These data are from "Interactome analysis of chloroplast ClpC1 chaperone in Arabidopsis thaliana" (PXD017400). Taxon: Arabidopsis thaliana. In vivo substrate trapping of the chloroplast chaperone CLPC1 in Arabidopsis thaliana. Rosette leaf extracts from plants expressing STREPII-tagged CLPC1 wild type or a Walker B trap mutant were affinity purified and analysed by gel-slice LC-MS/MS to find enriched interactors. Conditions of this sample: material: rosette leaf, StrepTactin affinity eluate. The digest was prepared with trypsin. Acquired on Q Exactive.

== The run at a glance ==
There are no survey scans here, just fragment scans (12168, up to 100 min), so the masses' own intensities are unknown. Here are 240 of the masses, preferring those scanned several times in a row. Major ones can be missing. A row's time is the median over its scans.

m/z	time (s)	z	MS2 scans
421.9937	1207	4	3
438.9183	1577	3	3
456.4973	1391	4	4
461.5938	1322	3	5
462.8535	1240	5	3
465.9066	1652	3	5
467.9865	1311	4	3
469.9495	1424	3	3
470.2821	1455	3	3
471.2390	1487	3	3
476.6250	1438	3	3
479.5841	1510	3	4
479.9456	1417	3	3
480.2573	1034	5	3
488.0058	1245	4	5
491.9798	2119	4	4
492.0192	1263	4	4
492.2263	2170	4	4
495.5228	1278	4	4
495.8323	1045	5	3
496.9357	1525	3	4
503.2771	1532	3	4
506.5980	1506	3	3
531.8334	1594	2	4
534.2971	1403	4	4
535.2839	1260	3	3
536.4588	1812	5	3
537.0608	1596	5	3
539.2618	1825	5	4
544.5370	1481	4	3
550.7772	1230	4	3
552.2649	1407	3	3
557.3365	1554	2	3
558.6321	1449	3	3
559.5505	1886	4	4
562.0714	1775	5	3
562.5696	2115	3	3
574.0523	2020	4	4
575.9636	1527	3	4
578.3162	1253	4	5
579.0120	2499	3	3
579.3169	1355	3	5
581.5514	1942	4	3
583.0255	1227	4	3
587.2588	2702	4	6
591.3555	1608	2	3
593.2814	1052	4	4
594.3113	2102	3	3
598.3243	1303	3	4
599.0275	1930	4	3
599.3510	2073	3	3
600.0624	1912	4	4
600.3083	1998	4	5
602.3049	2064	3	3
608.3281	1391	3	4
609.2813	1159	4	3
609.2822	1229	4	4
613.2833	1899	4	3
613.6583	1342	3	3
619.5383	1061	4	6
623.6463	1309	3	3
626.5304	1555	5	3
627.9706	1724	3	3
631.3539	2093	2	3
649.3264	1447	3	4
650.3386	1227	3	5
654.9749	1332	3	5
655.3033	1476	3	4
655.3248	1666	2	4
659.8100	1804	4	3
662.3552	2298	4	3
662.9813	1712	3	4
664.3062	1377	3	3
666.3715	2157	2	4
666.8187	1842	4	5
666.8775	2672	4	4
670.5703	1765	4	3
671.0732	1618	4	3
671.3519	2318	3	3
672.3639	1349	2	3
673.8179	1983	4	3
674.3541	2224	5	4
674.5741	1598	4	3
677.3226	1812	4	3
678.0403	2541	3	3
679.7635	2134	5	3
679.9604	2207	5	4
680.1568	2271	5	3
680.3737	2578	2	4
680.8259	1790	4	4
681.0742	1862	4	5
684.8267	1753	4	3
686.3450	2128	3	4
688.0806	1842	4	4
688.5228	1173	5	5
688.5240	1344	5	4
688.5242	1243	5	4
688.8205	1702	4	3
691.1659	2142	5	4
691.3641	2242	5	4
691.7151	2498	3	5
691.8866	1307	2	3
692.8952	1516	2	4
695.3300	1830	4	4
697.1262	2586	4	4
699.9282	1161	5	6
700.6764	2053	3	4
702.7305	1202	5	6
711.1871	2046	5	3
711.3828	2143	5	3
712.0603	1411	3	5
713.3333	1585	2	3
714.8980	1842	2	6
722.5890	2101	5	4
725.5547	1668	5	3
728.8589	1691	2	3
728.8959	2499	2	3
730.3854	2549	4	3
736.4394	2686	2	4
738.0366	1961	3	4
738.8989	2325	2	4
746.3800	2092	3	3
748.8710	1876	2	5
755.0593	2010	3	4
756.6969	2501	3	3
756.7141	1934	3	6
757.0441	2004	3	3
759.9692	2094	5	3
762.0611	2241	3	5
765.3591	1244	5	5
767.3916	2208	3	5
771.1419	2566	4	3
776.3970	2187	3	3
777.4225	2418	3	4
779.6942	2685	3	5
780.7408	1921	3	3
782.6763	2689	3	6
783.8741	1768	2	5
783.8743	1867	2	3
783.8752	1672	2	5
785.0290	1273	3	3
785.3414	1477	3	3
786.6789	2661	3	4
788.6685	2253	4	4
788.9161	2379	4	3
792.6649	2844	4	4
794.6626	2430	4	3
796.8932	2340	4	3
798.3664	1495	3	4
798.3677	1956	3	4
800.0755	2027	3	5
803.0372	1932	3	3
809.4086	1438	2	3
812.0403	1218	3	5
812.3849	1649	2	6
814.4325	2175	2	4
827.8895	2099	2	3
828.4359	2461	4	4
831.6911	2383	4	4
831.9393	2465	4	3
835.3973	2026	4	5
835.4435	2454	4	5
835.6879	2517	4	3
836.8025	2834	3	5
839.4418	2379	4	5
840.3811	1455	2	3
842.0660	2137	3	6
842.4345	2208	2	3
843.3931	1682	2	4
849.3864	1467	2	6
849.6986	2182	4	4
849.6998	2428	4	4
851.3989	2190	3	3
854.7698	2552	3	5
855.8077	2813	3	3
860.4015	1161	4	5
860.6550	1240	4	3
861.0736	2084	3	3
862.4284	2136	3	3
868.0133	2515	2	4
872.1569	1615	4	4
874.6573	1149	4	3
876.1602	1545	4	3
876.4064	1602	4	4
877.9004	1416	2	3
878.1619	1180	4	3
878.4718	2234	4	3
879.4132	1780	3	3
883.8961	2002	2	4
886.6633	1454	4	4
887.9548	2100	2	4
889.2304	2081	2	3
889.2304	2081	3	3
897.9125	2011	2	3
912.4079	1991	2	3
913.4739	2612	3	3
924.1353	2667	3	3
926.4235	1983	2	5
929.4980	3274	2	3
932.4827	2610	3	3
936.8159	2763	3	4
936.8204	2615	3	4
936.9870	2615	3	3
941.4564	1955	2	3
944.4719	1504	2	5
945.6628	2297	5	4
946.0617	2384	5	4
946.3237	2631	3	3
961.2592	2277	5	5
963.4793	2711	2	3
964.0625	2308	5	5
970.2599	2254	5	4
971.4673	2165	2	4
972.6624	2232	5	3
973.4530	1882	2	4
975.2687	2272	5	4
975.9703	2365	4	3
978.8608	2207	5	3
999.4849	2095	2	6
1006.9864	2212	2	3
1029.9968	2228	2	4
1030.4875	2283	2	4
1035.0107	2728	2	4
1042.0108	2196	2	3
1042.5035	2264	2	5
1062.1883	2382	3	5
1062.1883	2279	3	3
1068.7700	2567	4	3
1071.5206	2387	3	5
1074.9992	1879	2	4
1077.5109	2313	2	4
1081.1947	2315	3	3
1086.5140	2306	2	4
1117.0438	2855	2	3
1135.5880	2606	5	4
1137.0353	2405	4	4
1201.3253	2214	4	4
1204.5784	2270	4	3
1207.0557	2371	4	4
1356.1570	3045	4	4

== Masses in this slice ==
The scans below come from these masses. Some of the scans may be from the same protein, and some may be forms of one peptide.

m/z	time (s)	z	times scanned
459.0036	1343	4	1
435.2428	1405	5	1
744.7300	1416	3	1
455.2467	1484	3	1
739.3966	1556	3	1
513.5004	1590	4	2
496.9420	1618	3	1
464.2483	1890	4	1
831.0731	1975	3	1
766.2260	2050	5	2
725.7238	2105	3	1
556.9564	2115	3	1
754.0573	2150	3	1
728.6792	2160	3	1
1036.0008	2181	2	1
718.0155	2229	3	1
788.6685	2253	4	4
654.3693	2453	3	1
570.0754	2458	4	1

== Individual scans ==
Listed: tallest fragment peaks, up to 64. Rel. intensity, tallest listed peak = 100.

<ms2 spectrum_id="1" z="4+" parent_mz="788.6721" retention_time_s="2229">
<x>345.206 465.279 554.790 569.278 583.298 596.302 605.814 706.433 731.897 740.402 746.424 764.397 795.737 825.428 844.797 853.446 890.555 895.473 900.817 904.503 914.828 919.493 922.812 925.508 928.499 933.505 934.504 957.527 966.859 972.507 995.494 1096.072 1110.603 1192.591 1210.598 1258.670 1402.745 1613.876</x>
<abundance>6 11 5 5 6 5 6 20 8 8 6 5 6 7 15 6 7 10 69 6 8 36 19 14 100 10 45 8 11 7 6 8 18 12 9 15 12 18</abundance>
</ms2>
Assignments: no assignments
Potential peptides: none found

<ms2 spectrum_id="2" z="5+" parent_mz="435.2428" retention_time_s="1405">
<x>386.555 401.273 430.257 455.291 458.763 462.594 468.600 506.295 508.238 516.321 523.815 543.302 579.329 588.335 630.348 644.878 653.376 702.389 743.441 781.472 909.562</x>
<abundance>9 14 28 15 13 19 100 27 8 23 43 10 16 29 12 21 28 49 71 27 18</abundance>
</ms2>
Assignments:
430.257: y10 3+
455.291: y7 2+
468.600: y11 3+
506.295: y12 3+
516.321: y4
523.815: y8 2+
579.329: y9-H2O 2+
588.335: y9 2+
644.878: y10 2+
653.376: y5
702.389: y11 2+
781.472: y6
909.562: y7
Potential peptides:
#1 VVVDNELDLEHKKHDLLR, very high
Protein: Probable plastid-lipid-associated protein 10, chloroplastic (PAP10, Q8W4F1)

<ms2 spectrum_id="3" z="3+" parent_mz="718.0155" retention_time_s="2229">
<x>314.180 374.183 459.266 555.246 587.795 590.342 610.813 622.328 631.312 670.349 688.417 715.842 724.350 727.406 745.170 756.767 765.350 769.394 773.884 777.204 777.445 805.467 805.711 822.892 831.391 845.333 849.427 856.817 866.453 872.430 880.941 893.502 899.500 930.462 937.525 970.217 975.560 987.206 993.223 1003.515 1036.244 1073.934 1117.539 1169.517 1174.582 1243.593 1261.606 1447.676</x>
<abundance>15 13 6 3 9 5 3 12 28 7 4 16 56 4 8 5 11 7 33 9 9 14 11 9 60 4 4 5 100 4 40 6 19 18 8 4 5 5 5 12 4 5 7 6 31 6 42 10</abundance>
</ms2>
Assignments:
459.266: y4
587.795: y10 2+
622.328: y5
631.312: y11 2+
715.842: y12-NH3 2+
724.350: y12 2+
769.394: y6
773.884: y13 2+
822.892: y14-NH3 2+
831.391: y14 2+
849.427: y7-NH3
866.453: y7
872.430: y15-NH3 2+
880.941: y15 2+
930.462: y16 2+
1003.515: y8
1117.539: y9
1174.582: y10
1243.593: y11-H2O
1261.606: y11
1447.676: y12
Potential peptides:
#1 EYVVDVWSGNHPFYLGNR, very high
Protein: Large ribosomal subunit protein bL31c (RPL31, Q9FWS4)

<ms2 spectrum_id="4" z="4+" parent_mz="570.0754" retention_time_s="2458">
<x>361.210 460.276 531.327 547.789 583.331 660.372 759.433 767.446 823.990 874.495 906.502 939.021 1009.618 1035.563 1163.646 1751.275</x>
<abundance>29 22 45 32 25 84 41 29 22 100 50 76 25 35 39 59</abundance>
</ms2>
Assignments:
531.327: y5
583.331: y15 3+
660.372: y6
759.433: y7
767.446: y13 2+
823.990: y14 2+
874.495: y15 2+
906.502: y8
939.021: y16 2+
1035.563: y9
1163.646: y10
Potential peptides:
#1 TSLVETLLEKKEFVEAVVSR, very high
Protein: Tropinone reductase homolog At5g06060 (At5g06060, Q9LHT0)

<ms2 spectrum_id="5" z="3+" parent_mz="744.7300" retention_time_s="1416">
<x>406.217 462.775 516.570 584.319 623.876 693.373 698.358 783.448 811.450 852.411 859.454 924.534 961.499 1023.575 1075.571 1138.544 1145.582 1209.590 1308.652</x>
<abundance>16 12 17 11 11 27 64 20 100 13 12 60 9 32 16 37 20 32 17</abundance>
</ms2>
Assignments:
406.217: b7 2+
462.775: b8 2+
584.319: b5
698.358: b6
783.448: a7
811.450: b7
852.411: y7
859.454: y8-CH4SO
924.534: b8
1023.575: b9
1138.544: y10
1145.582: y11-CH4SO
1209.590: y11
1308.652: y12
Potential peptides:
#1 RIENANILVANTAM(ox)DTDKVK, high
Protein: T-complex protein 1 subunit beta (CCT2, Q940P8)

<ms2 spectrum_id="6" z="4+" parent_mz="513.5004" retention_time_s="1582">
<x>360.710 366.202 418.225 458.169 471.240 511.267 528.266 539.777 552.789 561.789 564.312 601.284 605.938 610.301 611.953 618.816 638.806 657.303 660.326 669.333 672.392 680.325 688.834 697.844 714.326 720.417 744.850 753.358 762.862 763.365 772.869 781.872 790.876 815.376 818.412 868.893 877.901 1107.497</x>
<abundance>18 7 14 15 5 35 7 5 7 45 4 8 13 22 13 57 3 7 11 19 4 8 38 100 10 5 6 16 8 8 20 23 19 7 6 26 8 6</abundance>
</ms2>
Assignments:
360.710: y5 2+
418.225: y6 2+
458.169: int(PC(pam)GE)
471.240: b4
511.267: y7 2+
528.266: b5
552.789: y8-H2O 2+
561.789: y8 2+
564.312: y4
610.301: y9-NH3 2+
618.816: y9 2+
657.303: b6
660.326: y10-H2O 2+
669.333: y10 2+
688.834: y11-H2O 2+
697.844: y11 2+
714.326: b7
720.417: y5
753.358: y12-H2O 2+
781.872: y13-H2O 2+
790.876: y13 2+
815.376: b8
818.412: y6-NH3
868.893: y14-H2O 2+
877.901: y14 2+
Potential peptides:
#1 KAPC(pam)GEGTNTWDRFELR, high
Protein: Small ribosomal subunit protein uS10z/uS10x (RPS20A, P49200) (or a close relative)

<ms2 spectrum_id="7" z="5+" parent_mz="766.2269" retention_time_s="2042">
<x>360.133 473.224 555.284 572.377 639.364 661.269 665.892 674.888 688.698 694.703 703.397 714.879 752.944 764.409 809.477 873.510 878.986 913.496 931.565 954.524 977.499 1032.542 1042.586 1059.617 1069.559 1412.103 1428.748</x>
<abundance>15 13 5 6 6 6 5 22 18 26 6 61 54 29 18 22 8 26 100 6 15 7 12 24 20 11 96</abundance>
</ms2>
Assignments:
639.364: b12 2+
665.892: b13-H2O 2+
674.888: b13 2+
694.703: y20 3+
714.879: y13 2+
752.944: b15 2+
764.409: y14 2+
809.477: b16 2+
873.510: b18 2+
954.524: y9
1032.542: y20-H2O 2+
1069.559: y10
1428.748: y13
Potential peptides:
#1 LFIVHAKPNAVSAVGLAGPGTAEVVPYVDADLKHTAAK, low
Protein: Adenine nucleotide alpha hydrolases-like superfamily protein (At2g47710, O82240), if the peptide is right

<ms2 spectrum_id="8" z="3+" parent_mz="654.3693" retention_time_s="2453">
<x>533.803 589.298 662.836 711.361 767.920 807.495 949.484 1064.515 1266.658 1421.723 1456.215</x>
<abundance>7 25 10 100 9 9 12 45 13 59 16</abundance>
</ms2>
Assignments:
589.298: y9 2+
662.836: y10 2+
711.361: y11 2+
1064.515: y8
1421.723: y11
Potential peptides:
#1 ILSLLPFLNNEKQFER, high
Protein: Small ribosomal subunit protein bS18c (rps18, A0A8F5V9S1)

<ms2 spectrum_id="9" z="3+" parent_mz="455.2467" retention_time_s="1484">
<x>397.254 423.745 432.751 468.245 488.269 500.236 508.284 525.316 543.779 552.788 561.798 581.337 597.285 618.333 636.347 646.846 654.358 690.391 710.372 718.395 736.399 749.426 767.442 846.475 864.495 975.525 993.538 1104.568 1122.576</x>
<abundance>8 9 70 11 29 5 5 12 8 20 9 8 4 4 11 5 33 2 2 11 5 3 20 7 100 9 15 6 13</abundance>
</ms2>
Assignments:
397.254: y3
423.745: y7-H2O 2+
432.751: y7 2+
468.245: int(PLEQ)
488.269: y8-H2O 2+
500.236: b5
508.284: y4-NH3
525.316: y4
552.788: y9-H2O 2+
561.798: y9 2+
597.285: b6
618.333: y10 2+
636.347: y5-H2O
646.846: y11 2+
654.358: y5
710.372: b7
749.426: y6-H2O
767.442: y6
864.495: y7
975.525: y8-H2O
993.538: y8
1104.568: y9-H2O
1122.576: y9
Potential peptides:
#1 AGLEEPLEQIHK, very high
Protein: Small ribosomal subunit protein uS10z/uS10x (RPS20A, P49200)

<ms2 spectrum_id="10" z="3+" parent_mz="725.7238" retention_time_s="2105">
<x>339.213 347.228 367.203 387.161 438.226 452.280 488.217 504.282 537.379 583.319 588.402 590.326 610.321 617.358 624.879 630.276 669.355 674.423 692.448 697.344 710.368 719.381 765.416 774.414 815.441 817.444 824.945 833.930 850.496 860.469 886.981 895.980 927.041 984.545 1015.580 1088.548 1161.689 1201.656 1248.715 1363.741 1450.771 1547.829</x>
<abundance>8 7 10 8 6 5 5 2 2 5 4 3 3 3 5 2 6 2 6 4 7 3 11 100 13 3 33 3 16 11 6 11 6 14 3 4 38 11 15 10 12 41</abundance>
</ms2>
Assignments:
347.228: y3
367.203: b4-H2O
438.226: b5-H2O
504.282: int(IFDK)
588.402: y5
610.321: b7-H2O
765.416: y14-H2O 2+
774.414: y14 2+
824.945: y15 2+
850.496: y7
860.469: y16 2+
886.981: y17-H2O 2+
895.980: y17 2+
1161.689: y10
1248.715: y11
1363.741: y12
1450.771: y13
1547.829: y14
Potential peptides:
#1 EAALAATPSDSPTIFDKIISK, very high
Protein: Adenylylsulfatase HINT1 (HINT1, Q8GUN2)

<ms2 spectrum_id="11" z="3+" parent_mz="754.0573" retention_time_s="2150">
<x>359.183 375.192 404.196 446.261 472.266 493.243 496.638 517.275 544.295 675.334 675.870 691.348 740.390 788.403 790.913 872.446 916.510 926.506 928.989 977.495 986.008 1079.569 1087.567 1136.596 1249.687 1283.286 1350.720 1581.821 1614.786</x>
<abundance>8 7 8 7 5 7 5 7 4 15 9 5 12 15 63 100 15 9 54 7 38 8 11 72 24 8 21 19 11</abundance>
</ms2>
Assignments:
404.196: b4
446.261: y4
517.275: b5
675.334: y6
675.870: y12 2+
740.390: y13 2+
788.403: y7
790.913: y14 2+
872.446: y15 2+
916.510: y8
928.989: y16 2+
977.495: y17-NH3 2+
986.008: y17 2+
1079.569: y9
1136.596: y10
1249.687: y11
1350.720: y12
Potential peptides:
#1 AAFNLYTETLGYKINDVEAK, very high
Protein: N-terminal acetyltransferase A complex catalytic subunit NAA10 (NAA10, Q9FKI4)

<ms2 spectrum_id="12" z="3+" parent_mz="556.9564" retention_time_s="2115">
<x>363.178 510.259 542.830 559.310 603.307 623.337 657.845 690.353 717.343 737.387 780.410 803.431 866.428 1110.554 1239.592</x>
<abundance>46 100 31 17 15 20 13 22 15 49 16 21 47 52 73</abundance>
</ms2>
Assignments:
510.259: y4
559.310: b5
623.337: y5
690.353: b6
737.387: y6
803.431: b7
866.428: y7
1110.554: y9
1239.592: y10
Potential peptides:
#1 TVTKEMLENLFSEK, very high
Protein: Clustered mitochondria protein homolog (AT9943_LOCUS13402, A0A7G2EQQ3)

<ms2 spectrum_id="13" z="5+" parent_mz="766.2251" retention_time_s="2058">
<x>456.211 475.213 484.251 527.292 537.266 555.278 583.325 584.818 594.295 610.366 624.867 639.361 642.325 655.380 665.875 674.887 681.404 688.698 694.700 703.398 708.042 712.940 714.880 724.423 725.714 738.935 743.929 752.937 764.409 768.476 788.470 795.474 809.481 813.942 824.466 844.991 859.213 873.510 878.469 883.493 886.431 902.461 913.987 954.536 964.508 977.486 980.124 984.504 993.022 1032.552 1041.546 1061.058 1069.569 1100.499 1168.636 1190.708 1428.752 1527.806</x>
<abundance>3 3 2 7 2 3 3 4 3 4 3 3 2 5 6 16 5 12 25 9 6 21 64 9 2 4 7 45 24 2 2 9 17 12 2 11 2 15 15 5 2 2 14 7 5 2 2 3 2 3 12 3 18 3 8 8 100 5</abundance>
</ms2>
Assignments:
456.211: int(PGTAE)
527.292: y5
555.278: int(PGTAEV)
584.818: y11 2+
610.366: b5
639.361: b12 2+
655.380: y6
665.875: b13-H2O 2+
674.887: b13 2+
681.404: b6
694.700: y20 3+
714.880: y13 2+
724.423: b14 2+
743.929: b15-H2O 2+
752.937: b15 2+
764.409: y14 2+
768.476: y7
809.481: b16 2+
813.942: y15 2+
844.991: b17 2+
873.510: b18 2+
878.469: y16 2+
883.493: y8
913.987: y17 2+
954.536: y9
964.508: y18 2+
984.504: y19-NH3 2+
993.022: y19 2+
1032.552: y20-H2O 2+
1041.546: y20 2+
1061.058: y21-H2O 2+
1069.569: y10
1168.636: y11
1190.708: b11
1428.752: y13
1527.806: y14
Potential peptides:
#1 LFIVHAKPNAVSAVGLAGPGTAEVVPYVDADLKHTAAK, very high
Protein: Adenine nucleotide alpha hydrolases-like superfamily protein (At2g47710, O82240)

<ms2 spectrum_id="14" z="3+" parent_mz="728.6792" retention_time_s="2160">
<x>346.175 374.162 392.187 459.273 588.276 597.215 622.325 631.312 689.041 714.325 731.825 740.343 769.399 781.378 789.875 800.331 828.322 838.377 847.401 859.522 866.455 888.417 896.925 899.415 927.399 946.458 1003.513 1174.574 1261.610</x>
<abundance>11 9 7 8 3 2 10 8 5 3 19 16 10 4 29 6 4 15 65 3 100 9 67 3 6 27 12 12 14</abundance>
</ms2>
Against scan 3, this peptide measures about 31.99 Da heavier. Shared peaks include that scan's y4, y5, y6, y7, y8, y10, y11 and y11 2+. Moved by the same mass, divided by the ion's charge: scan 3's y12 2+ to 740.343, y13 2+ to 789.875, y14 2+ to 847.401, y15 2+ to 896.925, y16 2+ to 946.458.
Assignments:
392.187: b3
459.273: y4
588.276: b5-H2O
622.325: y5
631.312: y11 2+
731.825: y12-NH3 2+
740.343: y12 2+
769.399: y6
789.875: y13 2+
838.377: y14-H2O 2+
847.401: y14 2+
866.455: y7
888.417: y15-NH3 2+
896.925: y15 2+
946.458: y16 2+
1003.513: y8
1174.574: y10
1261.610: y11
Potential peptides:
#1 EYVVDVW(diox)SGNHPFYLGNR, high
Protein: Large ribosomal subunit protein bL31c (RPL31, Q9FWS4)

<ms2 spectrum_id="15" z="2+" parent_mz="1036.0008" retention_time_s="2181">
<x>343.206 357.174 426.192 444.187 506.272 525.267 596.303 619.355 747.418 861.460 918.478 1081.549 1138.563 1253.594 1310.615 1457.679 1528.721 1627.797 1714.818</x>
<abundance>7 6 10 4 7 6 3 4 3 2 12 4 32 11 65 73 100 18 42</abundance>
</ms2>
Assignments:
343.206: y3
357.174: b3
426.192: b4-H2O
506.272: y4
525.267: b5-H2O
596.303: b6-H2O
619.355: y5
747.418: y6
861.460: y7
918.478: y8
1081.549: y9
1138.563: y10
1253.594: y11
1310.615: y12
1457.679: y13
1528.721: y14
1627.797: y15
1714.818: y16
Potential peptides:
#1 DQISVAFGDGYGNQIYAPR, very high
Protein: Embryo-specific protein ATS3B (ATS3B, Q6NPM5)

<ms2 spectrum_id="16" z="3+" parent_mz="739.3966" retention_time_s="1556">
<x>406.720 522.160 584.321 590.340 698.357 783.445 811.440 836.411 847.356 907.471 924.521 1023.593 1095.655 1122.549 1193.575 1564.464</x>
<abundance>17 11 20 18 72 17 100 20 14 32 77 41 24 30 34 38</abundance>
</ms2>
Compared with scan 5, this peptide measures about 16.00 Da lighter. The peaks in common include that scan's b5, b6, b7, b8 and b9. Moved by the same mass: scan 5's y7 to 836.411, y10 to 1122.549, y11 to 1193.575.
Assignments:
584.321: b5
590.340: y5
698.357: b6
783.445: a7
811.440: b7
836.411: y7
907.471: y8
924.521: b8
1023.593: b9
1122.549: y10
1193.575: y11
Potential peptides:
#1 RIENANILVANTAMDTDKVK, high
Protein: T-complex protein 1 subunit beta (CCT2, Q940P8)

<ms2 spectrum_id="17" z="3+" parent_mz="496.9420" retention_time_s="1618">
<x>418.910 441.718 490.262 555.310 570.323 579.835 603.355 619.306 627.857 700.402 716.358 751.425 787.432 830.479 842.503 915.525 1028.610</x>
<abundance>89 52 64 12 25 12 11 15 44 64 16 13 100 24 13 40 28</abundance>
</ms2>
Assignments:
418.910: y11 3+
490.262: y4
570.323: y10-H2O 2+
627.857: y11 2+
700.402: y6
787.432: y7
915.525: y8
1028.610: y9
Potential peptides:
#1 FSPELKSPIEVSR, very high
Protein: Toll/interleukin-1 receptor-like protein (TIR, Q9SSN3)

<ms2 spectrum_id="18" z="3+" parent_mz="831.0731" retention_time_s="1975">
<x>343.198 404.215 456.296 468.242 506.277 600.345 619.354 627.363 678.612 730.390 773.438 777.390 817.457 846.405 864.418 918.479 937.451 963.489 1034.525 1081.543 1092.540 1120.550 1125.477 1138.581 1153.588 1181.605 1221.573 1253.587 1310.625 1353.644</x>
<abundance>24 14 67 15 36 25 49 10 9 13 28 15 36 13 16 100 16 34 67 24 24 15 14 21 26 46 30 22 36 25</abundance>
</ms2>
Relative to scan 15, this peptide measures about 420.21 Da heavier. Recurring here: that scan's y4, y5, y8, y9, y10, y11 and y12. Moved by the same mass: that scan's b3 to 777.390 (b6 here).
Assignments:
506.277: y4
619.354: y5
730.390: y6-NH3
777.390: b6
846.405: b7-H2O
864.418: b7
918.479: y8
963.489: b8
1034.525: b9
1081.543: y9
1138.581: y10
1181.605: b10
1221.573: b11-NH3
1253.587: y11
1310.625: y12
1353.644: b12
Potential peptides:
#1 YTRDQISVAFGDGYGNQIYAPR, very high
Protein: Embryo-specific protein ATS3B (ATS3B, Q6NPM5)

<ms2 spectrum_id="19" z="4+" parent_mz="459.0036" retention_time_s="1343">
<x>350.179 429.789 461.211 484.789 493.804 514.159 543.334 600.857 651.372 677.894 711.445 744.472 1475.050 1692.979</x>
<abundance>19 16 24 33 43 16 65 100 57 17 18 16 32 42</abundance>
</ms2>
Assignments:
461.211: b4
484.789: y8-H2O 2+
493.804: y8 2+
543.334: y9 2+
600.857: y10 2+
651.372: y11 2+
677.894: y12-H2O 2+
744.472: y6
Potential peptides:
#1 FQGQATDVEIARKEIK, high
Protein: ATP-dependent Clp protease proteolytic subunit-related protein 4, chloroplastic (CLPR4, Q8LB10)

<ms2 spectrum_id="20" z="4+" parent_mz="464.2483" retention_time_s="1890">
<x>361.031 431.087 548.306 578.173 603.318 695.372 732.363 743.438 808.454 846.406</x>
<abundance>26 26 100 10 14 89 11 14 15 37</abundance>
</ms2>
Assignments:
548.306: y5
695.372: y6
808.454: y7
Potential peptides:
#1 TVTKEMLENLFSEKGK, low
Protein: Clustered mitochondria protein homolog (AT9943_LOCUS13402, A0A7G2EQQ3), if the peptide is right

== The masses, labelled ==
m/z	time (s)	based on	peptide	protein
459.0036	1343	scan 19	FQGQATDVEIARKEIK	CLPR4
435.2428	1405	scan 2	VVVDNELDLEHKKHDLLR	PAP10
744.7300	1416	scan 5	RIENANILVANTAM(ox)DTDKVK	CCT2
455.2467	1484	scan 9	AGLEEPLEQIHK	RPS20A
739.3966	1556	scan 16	RIENANILVANTAMDTDKVK	CCT2
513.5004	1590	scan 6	KAPC(pam)GEGTNTWDRFELR	RPS20A (or a close relative)
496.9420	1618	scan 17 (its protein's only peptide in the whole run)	FSPELKSPIEVSR	TIR (rests on one peptide)
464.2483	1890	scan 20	TVTKEMLENLFSEKGK (uncertain)	Clustered mitochondria protein homolog (A0A7G2EQQ3), if the peptide is right
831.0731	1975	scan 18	YTRDQISVAFGDGYGNQIYAPR	ATS3B
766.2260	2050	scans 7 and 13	LFIVHAKPNAVSAVGLAGPGTAEVVPYVDADLKHTAAK	Adenine nucleotide alpha hydrolases-like superfamily protein (O82240)
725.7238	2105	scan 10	EAALAATPSDSPTIFDKIISK	HINT1
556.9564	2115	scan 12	TVTKEMLENLFSEK	Clustered mitochondria protein homolog (A0A7G2EQQ3)
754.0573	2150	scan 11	AAFNLYTETLGYKINDVEAK	NAA10
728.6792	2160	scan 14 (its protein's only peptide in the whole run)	EYVVDVW(diox)SGNHPFYLGNR	RPL31 (rests on one peptide)
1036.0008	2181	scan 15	DQISVAFGDGYGNQIYAPR	ATS3B
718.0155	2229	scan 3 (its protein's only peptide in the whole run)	EYVVDVWSGNHPFYLGNR	RPL31 (rests on one peptide)
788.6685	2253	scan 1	unknown	-
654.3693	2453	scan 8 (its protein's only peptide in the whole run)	ILSLLPFLNNEKQFER	rps18 (rests on one peptide)
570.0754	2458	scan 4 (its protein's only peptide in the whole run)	TSLVETLLEKKEFVEAVVSR	At5g06060 (rests on one peptide)

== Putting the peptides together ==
- Scans 6 and 9: 2 peptides of Small ribosomal subunit protein uS10z/uS10x (RPS20A, P49200). These scans cover residues 13-24 and 72-88 of its 124 residues. 1 of the peptides could also come from a close relative.
- Scans 15 and 18: 2 peptides of Embryo-specific protein ATS3B (ATS3B, Q6NPM5). These scans cover residues 63-84 of its 190 residues.